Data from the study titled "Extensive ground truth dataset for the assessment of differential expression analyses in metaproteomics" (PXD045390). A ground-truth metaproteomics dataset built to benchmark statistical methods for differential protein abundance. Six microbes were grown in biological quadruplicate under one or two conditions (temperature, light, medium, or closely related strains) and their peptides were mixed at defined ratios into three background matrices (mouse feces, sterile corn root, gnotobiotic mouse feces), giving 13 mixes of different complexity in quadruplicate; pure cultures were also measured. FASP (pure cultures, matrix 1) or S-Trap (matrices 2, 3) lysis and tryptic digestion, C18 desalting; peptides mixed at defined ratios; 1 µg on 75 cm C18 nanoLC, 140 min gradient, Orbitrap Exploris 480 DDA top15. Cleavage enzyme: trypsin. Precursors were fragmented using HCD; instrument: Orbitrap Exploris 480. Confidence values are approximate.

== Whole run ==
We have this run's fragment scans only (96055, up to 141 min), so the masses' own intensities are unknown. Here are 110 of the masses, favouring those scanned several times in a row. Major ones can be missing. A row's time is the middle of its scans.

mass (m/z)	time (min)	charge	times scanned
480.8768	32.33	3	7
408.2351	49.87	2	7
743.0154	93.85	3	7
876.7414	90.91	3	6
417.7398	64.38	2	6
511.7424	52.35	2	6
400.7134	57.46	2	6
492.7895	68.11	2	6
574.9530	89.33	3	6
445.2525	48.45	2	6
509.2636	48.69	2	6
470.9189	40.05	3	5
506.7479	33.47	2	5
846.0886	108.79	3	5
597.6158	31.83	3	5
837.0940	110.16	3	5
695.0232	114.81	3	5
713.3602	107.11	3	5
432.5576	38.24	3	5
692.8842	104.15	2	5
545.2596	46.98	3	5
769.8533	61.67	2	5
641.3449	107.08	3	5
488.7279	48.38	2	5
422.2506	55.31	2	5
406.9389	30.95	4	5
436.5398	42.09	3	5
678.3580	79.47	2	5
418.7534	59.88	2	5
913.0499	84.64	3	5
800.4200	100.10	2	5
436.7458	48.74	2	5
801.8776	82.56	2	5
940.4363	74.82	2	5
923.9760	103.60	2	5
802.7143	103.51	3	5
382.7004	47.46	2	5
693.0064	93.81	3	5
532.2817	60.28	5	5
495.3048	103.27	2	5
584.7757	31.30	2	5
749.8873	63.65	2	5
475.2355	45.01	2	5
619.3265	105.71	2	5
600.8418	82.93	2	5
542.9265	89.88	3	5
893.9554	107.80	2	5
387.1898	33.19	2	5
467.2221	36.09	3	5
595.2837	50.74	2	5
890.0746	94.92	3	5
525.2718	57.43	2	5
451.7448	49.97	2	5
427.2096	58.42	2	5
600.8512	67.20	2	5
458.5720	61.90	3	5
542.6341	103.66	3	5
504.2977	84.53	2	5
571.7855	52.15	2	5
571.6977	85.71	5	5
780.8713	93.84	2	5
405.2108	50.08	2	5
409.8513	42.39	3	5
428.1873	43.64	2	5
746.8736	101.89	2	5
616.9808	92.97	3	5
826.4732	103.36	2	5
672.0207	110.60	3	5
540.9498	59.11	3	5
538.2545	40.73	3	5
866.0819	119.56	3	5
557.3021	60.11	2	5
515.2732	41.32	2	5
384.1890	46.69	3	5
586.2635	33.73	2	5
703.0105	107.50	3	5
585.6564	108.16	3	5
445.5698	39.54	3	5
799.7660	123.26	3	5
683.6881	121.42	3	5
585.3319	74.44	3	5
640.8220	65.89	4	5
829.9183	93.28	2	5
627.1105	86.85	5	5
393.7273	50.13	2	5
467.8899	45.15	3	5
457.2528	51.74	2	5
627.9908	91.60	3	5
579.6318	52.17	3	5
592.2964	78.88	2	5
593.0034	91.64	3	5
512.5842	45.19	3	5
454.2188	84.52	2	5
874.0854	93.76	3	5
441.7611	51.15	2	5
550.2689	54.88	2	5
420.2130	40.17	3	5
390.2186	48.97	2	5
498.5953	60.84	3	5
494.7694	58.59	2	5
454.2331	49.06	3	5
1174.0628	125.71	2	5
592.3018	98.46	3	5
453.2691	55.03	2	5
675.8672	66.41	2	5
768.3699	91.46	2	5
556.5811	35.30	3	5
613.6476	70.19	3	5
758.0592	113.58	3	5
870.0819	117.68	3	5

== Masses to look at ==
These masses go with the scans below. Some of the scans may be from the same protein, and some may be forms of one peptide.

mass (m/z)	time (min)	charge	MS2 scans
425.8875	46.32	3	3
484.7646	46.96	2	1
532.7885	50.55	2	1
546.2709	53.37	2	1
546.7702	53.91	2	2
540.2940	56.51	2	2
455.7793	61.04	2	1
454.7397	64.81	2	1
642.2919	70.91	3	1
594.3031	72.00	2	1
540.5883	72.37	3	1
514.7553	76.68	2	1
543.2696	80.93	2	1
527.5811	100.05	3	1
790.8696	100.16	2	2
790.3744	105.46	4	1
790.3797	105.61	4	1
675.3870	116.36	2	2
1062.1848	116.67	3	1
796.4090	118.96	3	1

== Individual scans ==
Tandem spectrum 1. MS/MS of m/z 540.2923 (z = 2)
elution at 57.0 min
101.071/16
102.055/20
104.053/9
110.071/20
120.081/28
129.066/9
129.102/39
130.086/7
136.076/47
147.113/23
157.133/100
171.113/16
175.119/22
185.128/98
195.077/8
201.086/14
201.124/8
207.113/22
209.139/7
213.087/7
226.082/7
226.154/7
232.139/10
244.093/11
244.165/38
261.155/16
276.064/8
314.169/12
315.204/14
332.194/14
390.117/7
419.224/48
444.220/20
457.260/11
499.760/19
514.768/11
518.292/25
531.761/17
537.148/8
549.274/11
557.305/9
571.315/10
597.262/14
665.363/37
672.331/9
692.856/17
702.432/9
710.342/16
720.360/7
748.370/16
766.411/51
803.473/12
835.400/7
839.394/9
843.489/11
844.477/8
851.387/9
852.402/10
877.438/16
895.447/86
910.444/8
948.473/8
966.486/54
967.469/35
Likeliest peptide: LAETFVSANK (secure)
Fragment matches:
- imm. E, 102.06
- imm. F, 120.08
- y1-18, 129.10
- y1-17, 130.09
- y1, 147.11
- a2, 157.13
- b2, 185.13
- int AE, 201.09
- y2, 261.16
- b3, 314.17
- y3, 332.19
- y4, 419.22
- y5, 518.29
- y6, 665.36
- y7, 766.41
- y8-18, 877.44
- y8, 895.45
- y9-18, 948.47
- y9, 966.49

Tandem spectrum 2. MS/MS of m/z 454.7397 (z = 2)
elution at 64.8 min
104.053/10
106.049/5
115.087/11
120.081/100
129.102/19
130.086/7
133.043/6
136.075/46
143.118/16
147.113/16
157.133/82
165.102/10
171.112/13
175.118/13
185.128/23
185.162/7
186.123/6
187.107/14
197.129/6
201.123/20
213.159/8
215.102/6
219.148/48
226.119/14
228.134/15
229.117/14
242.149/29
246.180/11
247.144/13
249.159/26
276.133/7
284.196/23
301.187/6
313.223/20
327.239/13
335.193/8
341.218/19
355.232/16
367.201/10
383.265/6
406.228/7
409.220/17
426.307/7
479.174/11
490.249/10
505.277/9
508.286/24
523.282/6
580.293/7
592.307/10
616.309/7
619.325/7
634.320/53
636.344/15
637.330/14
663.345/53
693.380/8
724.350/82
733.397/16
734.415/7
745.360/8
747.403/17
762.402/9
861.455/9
Likeliest peptide: ALSFDEVK (secure)
Fragment matches:
- imm. F, 120.08
- y1-18, 129.10
- y1-17, 130.09
- y1, 147.11
- a2, 157.13
- b2, 185.13
- y2, 246.18
- int SFDE, 479.17
- y4, 490.25
- y6, 724.35
Further peaks fit a co-eluting peptide: FVAWATSK (2+, m/z 455.25): b2 247.14, y3 335.19, y4 406.23, y5 592.31, y6 663.35

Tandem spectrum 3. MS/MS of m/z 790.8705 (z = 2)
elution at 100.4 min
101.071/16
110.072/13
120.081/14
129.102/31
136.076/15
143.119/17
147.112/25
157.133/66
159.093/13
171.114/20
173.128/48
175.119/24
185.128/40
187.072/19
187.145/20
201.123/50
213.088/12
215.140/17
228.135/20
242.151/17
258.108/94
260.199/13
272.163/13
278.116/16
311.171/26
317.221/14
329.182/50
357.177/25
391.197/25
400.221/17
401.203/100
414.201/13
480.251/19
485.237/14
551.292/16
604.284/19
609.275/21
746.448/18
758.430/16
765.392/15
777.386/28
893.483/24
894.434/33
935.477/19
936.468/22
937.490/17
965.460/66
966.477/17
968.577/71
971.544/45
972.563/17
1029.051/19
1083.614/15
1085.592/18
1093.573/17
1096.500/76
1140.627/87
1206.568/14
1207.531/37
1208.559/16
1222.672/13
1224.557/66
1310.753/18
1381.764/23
Likeliest peptide: ADAVQMAEDVATMTK (secure)
Fragment matches:
- imm. Q, 101.07
- y1-18, 129.10
- y1, 147.11
- b2, 187.07
- b3, 258.11
- b4, 357.18
- int DAVQ, 414.20
- y4, 480.25
- b5, 485.24
- y5, 551.29
- y7, 765.39
- y8, 894.43
- y9, 965.46
- y10, 1096.50
- y11-18, 1206.57
- y11-17, 1207.53
- y11, 1224.56
Further peaks fit a co-eluting peptide: TVAGIGDPAELQLVAK (2+, m/z 791.45): b2 201.12, b3 272.16, y3 317.22, b4 329.18, y9 968.58, y10 1083.61, y11 1140.63, y14 1381.76

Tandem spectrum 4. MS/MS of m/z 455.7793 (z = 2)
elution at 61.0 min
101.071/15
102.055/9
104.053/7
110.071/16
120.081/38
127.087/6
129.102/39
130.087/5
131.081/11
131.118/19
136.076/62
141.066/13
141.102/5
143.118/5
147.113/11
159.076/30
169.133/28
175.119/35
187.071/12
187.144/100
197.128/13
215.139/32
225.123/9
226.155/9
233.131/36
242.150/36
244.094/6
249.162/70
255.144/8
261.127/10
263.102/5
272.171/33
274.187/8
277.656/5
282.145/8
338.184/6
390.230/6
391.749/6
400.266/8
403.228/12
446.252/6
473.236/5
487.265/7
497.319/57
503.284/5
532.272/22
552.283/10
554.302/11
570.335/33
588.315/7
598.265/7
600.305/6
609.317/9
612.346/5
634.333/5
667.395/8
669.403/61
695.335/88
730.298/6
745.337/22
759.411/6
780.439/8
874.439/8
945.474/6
Likeliest peptide: LQVGGLAPR (favoured)
Fragment matches:
- imm. Q, 101.07
- y1, 175.12
- b2-17, 225.12
- b2, 242.15
- y2-17, 255.14
- y2, 272.17
- y6, 570.34
- y7, 669.40
- y8-17, 780.44
Further peaks fit a co-eluting peptide: M[Oxidation]LSAADFDPKPR (3+, m/z 455.23): b2 261.13, y3 400.27, y4 497.32, y5 612.35, y6 759.41, y7 874.44, y8 945.47

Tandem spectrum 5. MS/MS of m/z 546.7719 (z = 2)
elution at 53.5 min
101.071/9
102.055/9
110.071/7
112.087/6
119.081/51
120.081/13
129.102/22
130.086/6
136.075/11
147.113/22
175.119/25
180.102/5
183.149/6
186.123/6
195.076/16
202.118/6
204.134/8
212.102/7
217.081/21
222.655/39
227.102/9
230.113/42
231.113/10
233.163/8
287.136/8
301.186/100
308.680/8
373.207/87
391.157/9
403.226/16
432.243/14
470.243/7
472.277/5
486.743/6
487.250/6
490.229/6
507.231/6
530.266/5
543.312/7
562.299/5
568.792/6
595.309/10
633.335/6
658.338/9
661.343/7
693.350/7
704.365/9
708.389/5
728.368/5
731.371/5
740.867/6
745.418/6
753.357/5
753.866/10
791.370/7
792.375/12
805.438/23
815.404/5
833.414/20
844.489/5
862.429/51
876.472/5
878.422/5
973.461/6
Likeliest peptide: TQGFDAVPEK isolated at M+1 (secure)
Fragment matches:
- imm. Q, 101.07
- imm. E, 102.06
- imm. F, 120.08
- y1-18, 129.10
- y1-17, 130.09
- y1, 147.11
- a2, 202.12
- b2-18, 212.10
- b2, 230.11
- b3, 287.14
- y3, 373.21
- int GFDA, 391.16
- y4, 472.28
- y9-18^2+, 486.74
- y5, 543.31
- y6, 658.34
- y8, 862.43
- y9-17, 973.46

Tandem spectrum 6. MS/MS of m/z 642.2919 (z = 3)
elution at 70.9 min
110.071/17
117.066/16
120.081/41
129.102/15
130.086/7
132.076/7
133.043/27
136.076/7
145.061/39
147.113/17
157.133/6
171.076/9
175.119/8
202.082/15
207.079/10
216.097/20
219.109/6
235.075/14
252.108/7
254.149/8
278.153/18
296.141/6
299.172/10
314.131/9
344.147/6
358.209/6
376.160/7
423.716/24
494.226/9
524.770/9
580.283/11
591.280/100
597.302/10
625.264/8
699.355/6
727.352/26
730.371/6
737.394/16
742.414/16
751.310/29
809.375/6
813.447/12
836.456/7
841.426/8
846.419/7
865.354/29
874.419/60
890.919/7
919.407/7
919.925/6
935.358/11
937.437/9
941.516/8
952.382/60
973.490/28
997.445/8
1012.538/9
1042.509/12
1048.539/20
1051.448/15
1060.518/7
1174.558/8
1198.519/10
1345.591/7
Likeliest peptide: SGAINHFFVSNC[Carbamidomethyl]PSEMK (secure)
Fragment matches:
- imm. H, 110.07
- a2, 117.07
- imm. F, 120.08
- y1-18, 129.10
- y1-17, 130.09
- imm. C(cam), 133.04
- b2, 145.06
- y1, 147.11
- int SN, 202.08
- b3, 216.10
- int NH, 252.11
- y2, 278.15
- y5^2+, 296.14
- int AIN, 299.17
- int PSE, 314.13
- y6^2+, 376.16
- y4, 494.23
- b6, 580.28
- y5, 591.28
- a7, 699.36
- b7, 727.35
- y6, 751.31
- a8, 846.42
- y7, 865.35
- b8, 874.42
- y8-17, 935.36
- y8, 952.38
- b9, 973.49
- b10-18, 1042.51
- y9, 1051.45
- b10, 1060.52
- b11, 1174.56
- y10, 1198.52
- y11, 1345.59

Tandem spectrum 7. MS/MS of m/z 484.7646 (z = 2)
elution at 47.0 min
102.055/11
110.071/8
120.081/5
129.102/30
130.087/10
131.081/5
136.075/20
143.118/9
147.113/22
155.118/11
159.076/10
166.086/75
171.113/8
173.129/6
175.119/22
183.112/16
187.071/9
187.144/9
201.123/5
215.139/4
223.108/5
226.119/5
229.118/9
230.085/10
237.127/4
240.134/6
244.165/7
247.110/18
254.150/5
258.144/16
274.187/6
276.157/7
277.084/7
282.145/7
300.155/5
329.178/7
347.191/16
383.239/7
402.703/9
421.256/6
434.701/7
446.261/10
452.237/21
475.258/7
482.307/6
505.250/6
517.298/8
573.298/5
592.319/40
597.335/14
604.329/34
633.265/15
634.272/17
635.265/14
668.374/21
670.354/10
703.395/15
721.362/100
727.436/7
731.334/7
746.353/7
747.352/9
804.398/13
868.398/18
Likeliest peptide: EGLADVHVK isolated at M+1 (probable)
Fragment matches:
- a1, 102.06
- imm. H, 110.07
- y1-18, 129.10
- y1-17, 130.09
- y1, 147.11
- a2, 159.08
- b2, 187.07
- b3-18, 282.15
- b3, 300.16
- y3, 383.24
- p-18^2+, 475.26
- y4, 482.31
- y5, 597.34
- y6, 668.37

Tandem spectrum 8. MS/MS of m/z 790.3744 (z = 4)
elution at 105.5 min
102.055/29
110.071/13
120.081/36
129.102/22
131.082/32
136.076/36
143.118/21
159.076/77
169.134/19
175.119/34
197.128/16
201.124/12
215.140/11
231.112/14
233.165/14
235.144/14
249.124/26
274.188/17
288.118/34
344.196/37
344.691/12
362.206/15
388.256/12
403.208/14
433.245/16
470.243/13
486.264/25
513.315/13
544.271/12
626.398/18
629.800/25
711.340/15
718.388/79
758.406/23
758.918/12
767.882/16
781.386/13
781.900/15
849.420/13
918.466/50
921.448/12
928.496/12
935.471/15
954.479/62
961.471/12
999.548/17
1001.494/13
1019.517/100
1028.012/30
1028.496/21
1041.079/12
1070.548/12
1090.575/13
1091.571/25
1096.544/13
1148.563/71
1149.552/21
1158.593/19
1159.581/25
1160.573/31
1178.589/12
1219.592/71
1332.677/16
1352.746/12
Likeliest peptide: TGESTIQSYHFPLYLYPTEQDLDRER (probable)
Fragment matches:
- imm. E, 102.06
- imm. H, 110.07
- imm. F, 120.08
- a2, 131.08
- imm. Y, 136.08
- b2, 159.08
- y1, 175.12
- b3, 288.12
- y5^2+, 344.69
- y10^2+, 629.80
- y11^2+, 711.34
- y12^2+, 767.88
- y15^2+, 954.48
- y16^2+, 1028.01
- y17^2+, 1096.54
Further peaks fit a co-eluting peptide: FTIAETEAPAFLDR (2+, m/z 790.90): b2 249.12, b3 362.21, b4 433.25, y6 718.39, y8 918.47, y9 1019.52, y10 1148.56, y11 1219.59, y12 1332.68

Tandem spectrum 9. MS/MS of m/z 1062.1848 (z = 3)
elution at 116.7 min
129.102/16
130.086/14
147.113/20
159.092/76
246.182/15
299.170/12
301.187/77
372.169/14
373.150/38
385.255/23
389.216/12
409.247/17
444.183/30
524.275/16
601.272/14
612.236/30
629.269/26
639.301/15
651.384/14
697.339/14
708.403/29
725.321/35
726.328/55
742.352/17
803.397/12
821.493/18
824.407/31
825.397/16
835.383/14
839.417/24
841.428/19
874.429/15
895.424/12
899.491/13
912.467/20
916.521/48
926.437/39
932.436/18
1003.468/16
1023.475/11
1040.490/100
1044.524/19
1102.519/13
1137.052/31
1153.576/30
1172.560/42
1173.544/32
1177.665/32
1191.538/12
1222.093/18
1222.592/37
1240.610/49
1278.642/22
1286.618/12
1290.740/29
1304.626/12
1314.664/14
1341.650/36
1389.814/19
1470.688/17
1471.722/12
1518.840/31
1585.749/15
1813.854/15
Likeliest peptide: GEWANALVAPYKADLDETSINSLSDDYVK (secure)
Fragment matches:
- y1-18, 129.10
- y1-17, 130.09
- y1, 147.11
- imm. W, 159.09
- y2, 246.18
- int NAL, 299.17
- int WAN, 372.17
- b3, 373.15
- int PYK, 389.22
- y3, 409.25
- b4, 444.18
- y4, 524.28
- a6, 601.27
- b6-17, 612.24
- b6, 629.27
- y5, 639.30
- b7-17, 725.32
- y6, 726.33
- b7, 742.35
- b8-17, 824.41
- y7, 839.42
- b8, 841.43
- b9-17, 895.42
- b9, 912.47
- y8, 926.44
- y9-17, 1023.48
- y9, 1040.49
- y20^2+, 1137.05
- y10, 1153.58
- b11, 1172.56
- b22^2+, 1173.54
- y22^2+, 1222.09
- y11-18, 1222.59
- y11, 1240.61
- y23^2+, 1278.64
- y12, 1341.65
- y13, 1470.69
- y14, 1585.75
- y16, 1813.85
Further peaks fit a co-eluting peptide: FEGSSVEVLDGAIIGGPPVPGK (2+, m/z 1063.06): y3 301.19, y7 651.38, y8 708.40, y9 821.49, b8 835.38, y13 1177.67, y14 1290.74, y15 1389.81

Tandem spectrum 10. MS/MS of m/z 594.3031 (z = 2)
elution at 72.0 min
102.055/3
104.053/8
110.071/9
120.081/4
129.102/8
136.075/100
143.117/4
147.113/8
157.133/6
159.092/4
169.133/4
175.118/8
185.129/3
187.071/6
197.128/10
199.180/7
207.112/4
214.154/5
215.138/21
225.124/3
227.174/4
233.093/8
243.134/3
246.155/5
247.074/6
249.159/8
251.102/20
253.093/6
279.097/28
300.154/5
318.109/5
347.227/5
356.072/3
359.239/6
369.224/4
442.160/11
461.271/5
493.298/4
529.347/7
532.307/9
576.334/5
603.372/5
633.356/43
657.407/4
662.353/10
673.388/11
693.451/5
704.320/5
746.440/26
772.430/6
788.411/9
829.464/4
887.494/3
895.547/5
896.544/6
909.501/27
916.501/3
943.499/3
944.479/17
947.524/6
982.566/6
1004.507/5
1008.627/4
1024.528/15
Likeliest peptide: YDYLTANSLK (secure)
Fragment matches:
- y1-18, 129.10
- imm. Y, 136.08
- y1, 147.11
- int LT-18, 197.13
- int LT, 215.14
- a2, 251.10
- b2, 279.10
- y3, 347.23
- b3, 442.16
- y4, 461.27
- y5, 532.31
- y6, 633.36
- y7, 746.44
- y8, 909.50
- y9, 1024.53

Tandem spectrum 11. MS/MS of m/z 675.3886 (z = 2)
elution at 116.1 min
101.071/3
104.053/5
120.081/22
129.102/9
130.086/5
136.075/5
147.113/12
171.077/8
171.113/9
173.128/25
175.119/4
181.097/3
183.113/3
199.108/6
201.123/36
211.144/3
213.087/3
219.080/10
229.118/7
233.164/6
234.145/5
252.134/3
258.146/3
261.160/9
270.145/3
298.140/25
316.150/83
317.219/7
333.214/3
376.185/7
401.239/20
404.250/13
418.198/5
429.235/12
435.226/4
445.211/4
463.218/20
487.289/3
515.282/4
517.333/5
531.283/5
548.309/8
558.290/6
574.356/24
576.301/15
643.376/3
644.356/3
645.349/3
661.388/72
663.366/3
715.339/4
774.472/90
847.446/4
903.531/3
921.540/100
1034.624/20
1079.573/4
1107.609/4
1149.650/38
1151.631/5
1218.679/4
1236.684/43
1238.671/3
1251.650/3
Likeliest peptide: ISDLFLSGLSGIK (secure)
Fragment matches:
- imm. F, 120.08
- y1-18, 129.10
- y1-17, 130.09
- y1, 147.11
- int GL, 171.11
- a2, 173.13
- b2-18, 183.11
- b2, 201.12
- int DL, 229.12
- int LF-28, 233.16
- int LSG, 258.15
- int LF, 261.16
- b3-18, 298.14
- b3, 316.15
- y3, 317.22
- int DLF, 376.19
- a4, 401.24
- y4, 404.25
- b4, 429.24
- int SDLF, 463.22
- y5, 517.33
- a5, 548.31
- b5-18, 558.29
- y6, 574.36
- b5, 576.30
- y7-18, 643.38
- y7-17, 644.36
- y7, 661.39
- y8, 774.47
- y9-18, 903.53
- y9, 921.54
- y10, 1034.62
- y11, 1149.65
- y12-18, 1218.68
- y12, 1236.68

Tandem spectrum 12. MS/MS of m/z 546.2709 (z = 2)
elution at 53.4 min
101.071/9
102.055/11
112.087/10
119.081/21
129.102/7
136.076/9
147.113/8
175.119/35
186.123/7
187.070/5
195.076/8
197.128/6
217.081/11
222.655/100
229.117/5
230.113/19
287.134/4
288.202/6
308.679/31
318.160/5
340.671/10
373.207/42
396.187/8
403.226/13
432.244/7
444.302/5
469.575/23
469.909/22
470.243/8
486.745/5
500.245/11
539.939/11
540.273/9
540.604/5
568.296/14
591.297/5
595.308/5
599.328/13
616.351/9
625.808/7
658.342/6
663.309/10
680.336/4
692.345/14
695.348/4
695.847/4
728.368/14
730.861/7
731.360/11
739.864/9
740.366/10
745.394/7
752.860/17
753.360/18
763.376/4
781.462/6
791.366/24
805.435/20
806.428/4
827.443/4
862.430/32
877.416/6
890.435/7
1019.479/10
Likeliest peptide: TQGFDAVPEK (probable)
Fragment matches:
- imm. Q, 101.07
- imm. E, 102.06
- y1-18, 129.10
- y1, 147.11
- b2, 230.11
- b3, 287.13
- y3, 373.21
- y9-18^2+, 486.75
- y6, 658.34
- y8, 862.43

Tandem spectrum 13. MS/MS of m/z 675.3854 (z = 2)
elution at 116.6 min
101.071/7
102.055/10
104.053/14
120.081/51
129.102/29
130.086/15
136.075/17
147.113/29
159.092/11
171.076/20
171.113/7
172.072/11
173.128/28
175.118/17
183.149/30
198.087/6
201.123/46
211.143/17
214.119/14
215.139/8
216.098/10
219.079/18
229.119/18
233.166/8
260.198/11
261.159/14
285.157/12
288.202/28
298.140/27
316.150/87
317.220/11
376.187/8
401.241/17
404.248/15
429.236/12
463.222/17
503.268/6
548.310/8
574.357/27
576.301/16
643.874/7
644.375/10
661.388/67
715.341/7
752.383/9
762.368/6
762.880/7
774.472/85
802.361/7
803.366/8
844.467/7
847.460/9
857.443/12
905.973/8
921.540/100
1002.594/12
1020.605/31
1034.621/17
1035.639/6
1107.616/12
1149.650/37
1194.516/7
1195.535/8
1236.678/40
The same precursor as scan 11 and at about the same time. Recurring here: that scan's y4, y6, y7, y8, y9, y10, y11 and y12.
Likeliest peptide: ISDLFLSGLSGIK (secure)
Fragment matches:
- imm. F, 120.08
- y1-18, 129.10
- y1-17, 130.09
- y1, 147.11
- int GL, 171.11
- a2, 173.13
- b2, 201.12
- int DL, 229.12
- int LF-28, 233.17
- y2, 260.20
- int LF, 261.16
- b3-18, 298.14
- b3, 316.15
- y3, 317.22
- int DLF, 376.19
- a4, 401.24
- y4, 404.25
- b4, 429.24
- int SDLF, 463.22
- a5, 548.31
- y6, 574.36
- b5, 576.30
- y7, 661.39
- y8, 774.47
- y9, 921.54
- y10, 1034.62
- y11, 1149.65
- y12, 1236.68

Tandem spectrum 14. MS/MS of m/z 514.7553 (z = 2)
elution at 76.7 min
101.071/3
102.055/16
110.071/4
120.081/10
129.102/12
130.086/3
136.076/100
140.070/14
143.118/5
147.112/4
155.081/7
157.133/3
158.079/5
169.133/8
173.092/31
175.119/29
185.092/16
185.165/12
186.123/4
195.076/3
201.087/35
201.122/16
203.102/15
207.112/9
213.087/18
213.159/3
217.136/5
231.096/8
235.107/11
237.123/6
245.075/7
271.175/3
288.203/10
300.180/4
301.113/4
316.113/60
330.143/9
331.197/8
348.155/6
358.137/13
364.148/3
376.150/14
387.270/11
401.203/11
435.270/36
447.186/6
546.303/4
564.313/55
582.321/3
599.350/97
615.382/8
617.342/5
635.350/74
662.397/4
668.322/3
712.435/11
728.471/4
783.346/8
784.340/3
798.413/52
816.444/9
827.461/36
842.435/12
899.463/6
Likeliest peptide: ETYAEFLR (secure)
Fragment matches:
- a1, 102.06
- imm. F, 120.08
- imm. Y, 136.08
- y1, 175.12
- a2, 203.10
- int YA-28, 207.11
- b2-18, 213.09
- b2, 231.10
- int YA, 235.11
- y2-17, 271.18
- y2, 288.20
- int AEF-18, 330.14
- int AEF, 348.16
- int YAE, 364.15
- b3-18, 376.15
- y3, 435.27
- b4-18, 447.19
- y4-18, 546.30
- y4, 564.31
- y5-18, 617.34
- y5, 635.35
- y6, 798.41
- y7, 899.46
Further peaks fit a co-eluting peptide: AEDIPDLVR (2+, m/z 514.28): b2 201.09, b3 316.11, y3 387.27, y5 599.35, y6 712.44, y7 827.46

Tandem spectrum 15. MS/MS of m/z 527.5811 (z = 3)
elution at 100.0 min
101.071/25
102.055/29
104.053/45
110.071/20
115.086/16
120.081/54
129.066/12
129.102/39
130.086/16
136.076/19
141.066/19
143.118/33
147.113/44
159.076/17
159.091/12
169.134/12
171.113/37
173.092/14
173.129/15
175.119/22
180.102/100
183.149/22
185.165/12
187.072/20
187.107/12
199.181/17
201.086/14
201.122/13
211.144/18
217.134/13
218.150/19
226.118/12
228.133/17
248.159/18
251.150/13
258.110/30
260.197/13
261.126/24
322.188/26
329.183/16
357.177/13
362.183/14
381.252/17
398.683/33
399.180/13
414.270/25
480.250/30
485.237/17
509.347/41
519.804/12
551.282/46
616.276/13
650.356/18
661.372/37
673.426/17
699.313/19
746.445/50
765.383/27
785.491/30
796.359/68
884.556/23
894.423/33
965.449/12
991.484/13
Same neutral mass as scan 3, in a different charge state and at about the same time. Shared peaks include that scan's b4, b5, y1, y4, y5, y7, y8 and y9.
Likeliest peptide: ADAVQMAEDVATMTK (secure)
Fragment matches:
- imm. Q, 101.07
- imm. E, 102.06
- imm. M, 104.05
- y1-18, 129.10
- y1-17, 130.09
- y1, 147.11
- a2, 159.08
- b2, 187.07
- y2, 248.16
- b3, 258.11
- a4, 329.18
- b4, 357.18
- y4, 480.25
- b5, 485.24
- y5, 551.28
- b6, 616.28
- y6, 650.36
- y7, 765.38
- y8, 894.42
- y9, 965.45

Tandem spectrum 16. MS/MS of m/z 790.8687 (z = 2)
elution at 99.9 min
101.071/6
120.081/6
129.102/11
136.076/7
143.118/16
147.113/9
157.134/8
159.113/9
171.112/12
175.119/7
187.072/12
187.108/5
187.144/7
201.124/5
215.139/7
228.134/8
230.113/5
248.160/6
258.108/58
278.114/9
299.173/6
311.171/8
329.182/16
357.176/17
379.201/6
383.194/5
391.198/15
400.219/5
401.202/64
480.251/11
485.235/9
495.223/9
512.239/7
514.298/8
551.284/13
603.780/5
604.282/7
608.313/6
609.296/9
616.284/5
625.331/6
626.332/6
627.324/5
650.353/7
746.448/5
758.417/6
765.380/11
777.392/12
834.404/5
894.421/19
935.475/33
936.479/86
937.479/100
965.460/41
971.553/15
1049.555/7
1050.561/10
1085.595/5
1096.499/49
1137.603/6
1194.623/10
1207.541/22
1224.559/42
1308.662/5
Same neutral mass as scan 15, in a different charge state and at about the same time. Shared peaks include scan 15's y1, y2, y4, y5, y6, y7, y8 and y9.
Likeliest peptide: ADAVQMAEDVATMTK (secure)
Fragment matches:
- imm. Q, 101.07
- y1-18, 129.10
- y1, 147.11
- b2, 187.07
- a3, 230.11
- y2, 248.16
- b3, 258.11
- int AVQ, 299.17
- a4, 329.18
- b4, 357.18
- y3, 379.20
- y7^2+, 383.19
- y4, 480.25
- b5, 485.24
- y5, 551.28
- y11-18^2+, 603.78
- y11-18^2+ isotope, 604.28
- y6, 650.35
- y7, 765.38
- y8, 894.42
- y9, 965.46
- y10, 1096.50
- y11-17, 1207.54
- y11, 1224.56

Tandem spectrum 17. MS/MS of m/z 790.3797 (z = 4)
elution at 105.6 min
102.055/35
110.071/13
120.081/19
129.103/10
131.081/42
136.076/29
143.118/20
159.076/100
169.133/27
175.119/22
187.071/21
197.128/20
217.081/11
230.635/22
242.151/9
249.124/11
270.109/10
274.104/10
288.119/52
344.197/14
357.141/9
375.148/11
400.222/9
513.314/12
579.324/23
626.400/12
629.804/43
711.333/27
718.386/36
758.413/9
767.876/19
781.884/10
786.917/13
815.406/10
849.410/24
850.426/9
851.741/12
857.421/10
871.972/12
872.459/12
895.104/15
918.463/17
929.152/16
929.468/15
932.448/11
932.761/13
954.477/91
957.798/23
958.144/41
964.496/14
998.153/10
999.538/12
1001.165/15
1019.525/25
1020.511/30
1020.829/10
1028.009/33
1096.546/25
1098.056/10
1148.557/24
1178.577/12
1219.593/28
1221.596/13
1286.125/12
Same precursor as scan 8 and at about the same time. The peaks in common include that scan's b3, y1, y10^2+, y11^2+, y12^2+, y15^2+, y16^2+ and y17^2+.
Likeliest peptide: TGESTIQSYHFPLYLYPTEQDLDRER (secure)
Fragment matches:
- imm. E, 102.06
- imm. H, 110.07
- imm. F, 120.08
- a2, 131.08
- imm. Y, 136.08
- b2, 159.08
- y1, 175.12
- int GE, 187.07
- int ES, 217.08
- y3^2+, 230.64
- int IQ, 242.15
- b3-18, 270.11
- int GES, 274.10
- b3, 288.12
- b4-18, 357.14
- b4, 375.15
- y10^2+, 629.80
- y11^2+, 711.33
- y12^2+, 767.88
- y13^2+, 849.41
- y20^3+, 857.42
- y21^3+, 895.10
- y15^2+, 954.48
- y23^3+, 957.80
- y16^2+, 1028.01
- y17^2+, 1096.55
- y19^2+, 1221.60
Further peaks fit a co-eluting peptide: FTIAETEAPAFLDR (2+, m/z 790.90): b2 249.12, y6 718.39, y8 918.46, y10 1148.56, b11 1178.58, y11 1219.59

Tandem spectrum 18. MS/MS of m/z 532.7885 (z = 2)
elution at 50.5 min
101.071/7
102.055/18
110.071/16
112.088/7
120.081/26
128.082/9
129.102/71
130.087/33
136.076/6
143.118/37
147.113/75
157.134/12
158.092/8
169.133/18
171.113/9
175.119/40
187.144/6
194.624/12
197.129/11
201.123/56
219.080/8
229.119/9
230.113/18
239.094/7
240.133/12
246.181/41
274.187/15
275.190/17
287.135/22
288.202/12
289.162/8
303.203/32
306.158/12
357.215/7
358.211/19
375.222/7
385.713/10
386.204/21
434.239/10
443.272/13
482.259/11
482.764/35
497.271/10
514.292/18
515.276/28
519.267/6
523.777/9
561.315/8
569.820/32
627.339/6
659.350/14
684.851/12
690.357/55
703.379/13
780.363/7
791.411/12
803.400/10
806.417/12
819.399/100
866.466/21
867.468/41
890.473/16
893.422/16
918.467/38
Likeliest peptide: RALSFDEVK (probable)
Fragment matches:
- imm. E, 102.06
- imm. R-17, 112.09
- imm. F, 120.08
- y1-18, 129.10
- y1-17, 130.09
- y1, 147.11
- y2, 246.18
- y3-18, 357.22
- y3, 375.22
- b6, 690.36
- b7, 819.40
- a8, 890.47
- b8, 918.47

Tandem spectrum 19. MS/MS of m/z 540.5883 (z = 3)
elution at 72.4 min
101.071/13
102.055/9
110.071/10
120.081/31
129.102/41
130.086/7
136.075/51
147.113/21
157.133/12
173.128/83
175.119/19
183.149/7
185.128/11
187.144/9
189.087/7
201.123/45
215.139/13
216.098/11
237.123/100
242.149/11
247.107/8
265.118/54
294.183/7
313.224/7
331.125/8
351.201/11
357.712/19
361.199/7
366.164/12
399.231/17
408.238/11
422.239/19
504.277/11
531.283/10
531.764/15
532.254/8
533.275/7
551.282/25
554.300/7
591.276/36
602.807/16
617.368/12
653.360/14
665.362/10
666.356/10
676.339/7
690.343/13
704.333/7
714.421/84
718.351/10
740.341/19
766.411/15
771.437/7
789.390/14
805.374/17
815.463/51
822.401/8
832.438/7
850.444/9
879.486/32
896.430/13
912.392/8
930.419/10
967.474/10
Likeliest peptide: KEFADVDTYEAGFK (secure)
Fragment matches:
- imm. E, 102.06
- imm. F, 120.08
- y1-18, 129.10
- y1-17, 130.09
- imm. Y, 136.08
- y1, 147.11
- y2, 294.18
- y3, 351.20
- y4, 422.24
- y5-18, 533.28
- y5, 551.28
- b5, 591.28
- b6, 690.34
- b7, 805.37
- y8, 930.42

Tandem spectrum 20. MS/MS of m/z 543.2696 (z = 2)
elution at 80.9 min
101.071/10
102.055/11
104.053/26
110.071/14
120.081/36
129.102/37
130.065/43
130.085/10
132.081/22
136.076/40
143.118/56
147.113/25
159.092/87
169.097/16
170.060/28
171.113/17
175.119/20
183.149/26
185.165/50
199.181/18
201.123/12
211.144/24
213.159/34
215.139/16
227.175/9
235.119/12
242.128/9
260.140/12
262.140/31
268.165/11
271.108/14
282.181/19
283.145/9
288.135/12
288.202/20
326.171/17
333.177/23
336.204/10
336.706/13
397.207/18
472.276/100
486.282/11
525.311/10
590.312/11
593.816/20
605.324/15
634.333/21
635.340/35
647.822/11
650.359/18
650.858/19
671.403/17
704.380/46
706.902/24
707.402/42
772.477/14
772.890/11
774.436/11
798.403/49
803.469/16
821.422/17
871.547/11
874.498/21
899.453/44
Likeliest peptide: WTYYPLDK (secure)
Fragment matches:
- y1-18, 129.10
- y1-17, 130.09
- imm. Y, 136.08
- y1, 147.11
- imm. W, 159.09
- a2, 260.14
- y2, 262.14
- b2, 288.14
- int PLD, 326.17
- y4, 472.28
- y5, 635.34
- y6, 798.40
- y7, 899.45

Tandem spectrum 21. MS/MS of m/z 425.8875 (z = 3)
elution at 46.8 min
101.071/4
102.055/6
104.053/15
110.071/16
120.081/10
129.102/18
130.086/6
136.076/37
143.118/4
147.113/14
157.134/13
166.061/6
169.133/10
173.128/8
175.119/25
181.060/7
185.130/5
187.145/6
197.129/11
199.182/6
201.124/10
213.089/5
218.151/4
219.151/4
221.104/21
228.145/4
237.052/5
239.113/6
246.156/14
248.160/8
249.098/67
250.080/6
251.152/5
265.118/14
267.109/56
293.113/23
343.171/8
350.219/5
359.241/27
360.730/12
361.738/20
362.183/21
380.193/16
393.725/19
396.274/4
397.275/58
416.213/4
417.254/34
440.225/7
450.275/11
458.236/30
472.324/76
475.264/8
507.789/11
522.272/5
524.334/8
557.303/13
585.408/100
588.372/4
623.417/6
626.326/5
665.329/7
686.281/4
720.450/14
Likeliest peptide: no reliable match

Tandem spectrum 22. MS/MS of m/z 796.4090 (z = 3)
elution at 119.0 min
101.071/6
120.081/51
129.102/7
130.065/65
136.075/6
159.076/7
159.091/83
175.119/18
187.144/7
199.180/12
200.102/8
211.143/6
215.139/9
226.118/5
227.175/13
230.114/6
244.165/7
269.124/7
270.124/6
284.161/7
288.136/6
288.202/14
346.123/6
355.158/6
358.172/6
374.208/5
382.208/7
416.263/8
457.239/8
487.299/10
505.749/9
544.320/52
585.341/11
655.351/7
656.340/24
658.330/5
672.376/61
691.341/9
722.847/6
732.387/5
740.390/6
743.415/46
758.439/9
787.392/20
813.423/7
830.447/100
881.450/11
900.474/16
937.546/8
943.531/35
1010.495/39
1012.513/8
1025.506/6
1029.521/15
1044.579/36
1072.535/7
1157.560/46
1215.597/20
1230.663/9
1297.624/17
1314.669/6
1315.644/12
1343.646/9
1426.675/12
Likeliest peptide: IPYPANPQEFWTLSAQGAQLR (secure)
Fragment matches:
- imm. Q, 101.07
- imm. F, 120.08
- imm. Y, 136.08
- int SA, 159.08
- imm. W, 159.09
- y1, 175.12
- int TL-28, 187.14
- int AQ, 200.10
- b2, 211.14
- int TL, 215.14
- int PQ, 226.12
- int WT-18, 270.12
- int WT, 288.14
- y2, 288.20
- b3, 374.21
- y3, 416.26
- y4, 487.30
- y5, 544.32
- y6-17, 655.35
- b6, 656.34
- y6, 672.38
- y7, 743.42
- y8-17, 813.42
- y8, 830.45
- b8, 881.45
- y9, 943.53
- b9, 1010.50
- y10, 1044.58
- b10, 1157.56
- y11, 1230.66
- a11, 1315.64
- b11, 1343.65
- b12-18, 1426.68

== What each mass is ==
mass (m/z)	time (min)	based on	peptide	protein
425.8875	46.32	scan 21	unknown	-
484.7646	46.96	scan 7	EGLADVHVK isolated at M+1	site-specific DNA-methyltransferase (adenine-specific) (Q1MA91)
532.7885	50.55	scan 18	RALSFDEVK	site-specific DNA-methyltransferase (adenine-specific) (Q1MA91)
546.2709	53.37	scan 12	TQGFDAVPEK	site-specific DNA-methyltransferase (adenine-specific) (Q1MA91)
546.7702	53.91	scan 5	TQGFDAVPEK isolated at M+1	site-specific DNA-methyltransferase (adenine-specific) (Q1MA91)
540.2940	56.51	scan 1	LAETFVSANK	site-specific DNA-methyltransferase (adenine-specific) (Q1MA91)
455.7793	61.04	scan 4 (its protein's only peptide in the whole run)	LQVGGLAPR (uncertain)	Permease component of ABC transporter (Q1M7G7), if the peptide is right (rests on one peptide)
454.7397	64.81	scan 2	ALSFDEVK	site-specific DNA-methyltransferase (adenine-specific) (Q1MA91)
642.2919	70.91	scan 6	SGAINHFFVSNC[Carbamidomethyl]PSEMK	site-specific DNA-methyltransferase (adenine-specific) (Q1MA91)
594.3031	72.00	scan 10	YDYLTANSLK	site-specific DNA-methyltransferase (adenine-specific) (Q1MA91)
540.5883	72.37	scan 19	KEFADVDTYEAGFK	site-specific DNA-methyltransferase (adenine-specific) (Q1MA91)
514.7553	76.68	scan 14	ETYAEFLR	site-specific DNA-methyltransferase (adenine-specific) (Q1MA91)
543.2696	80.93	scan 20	WTYYPLDK	site-specific DNA-methyltransferase (adenine-specific) (Q1MA91)
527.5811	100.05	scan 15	ADAVQMAEDVATMTK	site-specific DNA-methyltransferase (adenine-specific) (Q1MA91)
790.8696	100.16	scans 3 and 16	ADAVQMAEDVATMTK	site-specific DNA-methyltransferase (adenine-specific) (Q1MA91)
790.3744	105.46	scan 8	TGESTIQSYHFPLYLYPTEQDLDRER	site-specific DNA-methyltransferase (adenine-specific) (Q1MA91)
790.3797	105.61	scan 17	TGESTIQSYHFPLYLYPTEQDLDRER	site-specific DNA-methyltransferase (adenine-specific) (Q1MA91)
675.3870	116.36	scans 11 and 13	ISDLFLSGLSGIK	site-specific DNA-methyltransferase (adenine-specific) (Q1MA91)
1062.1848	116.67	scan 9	GEWANALVAPYKADLDETSINSLSDDYVK	site-specific DNA-methyltransferase (adenine-specific) (Q1MA91)
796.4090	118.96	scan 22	IPYPANPQEFWTLSAQGAQLR	site-specific DNA-methyltransferase (adenine-specific) (Q1MA91)

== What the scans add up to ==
- Scans 1, 2, 3, 5, 6, 7, 8, 9, 10, 11, 12, 13, 14, 15, 16, 17, 18, 19, 20 and 22: 15 peptides of site-specific DNA-methyltransferase (adenine-specific) (RL4665, Q1MA91, Rhizobium johnstonii). These scans cover residues 521-549, 553-562, 637-645, 655-664, 683-709, 724-738, 782-789, 823-865, 909-916, 922-942, 982-991 and 1013-1021 of its 1048 residues.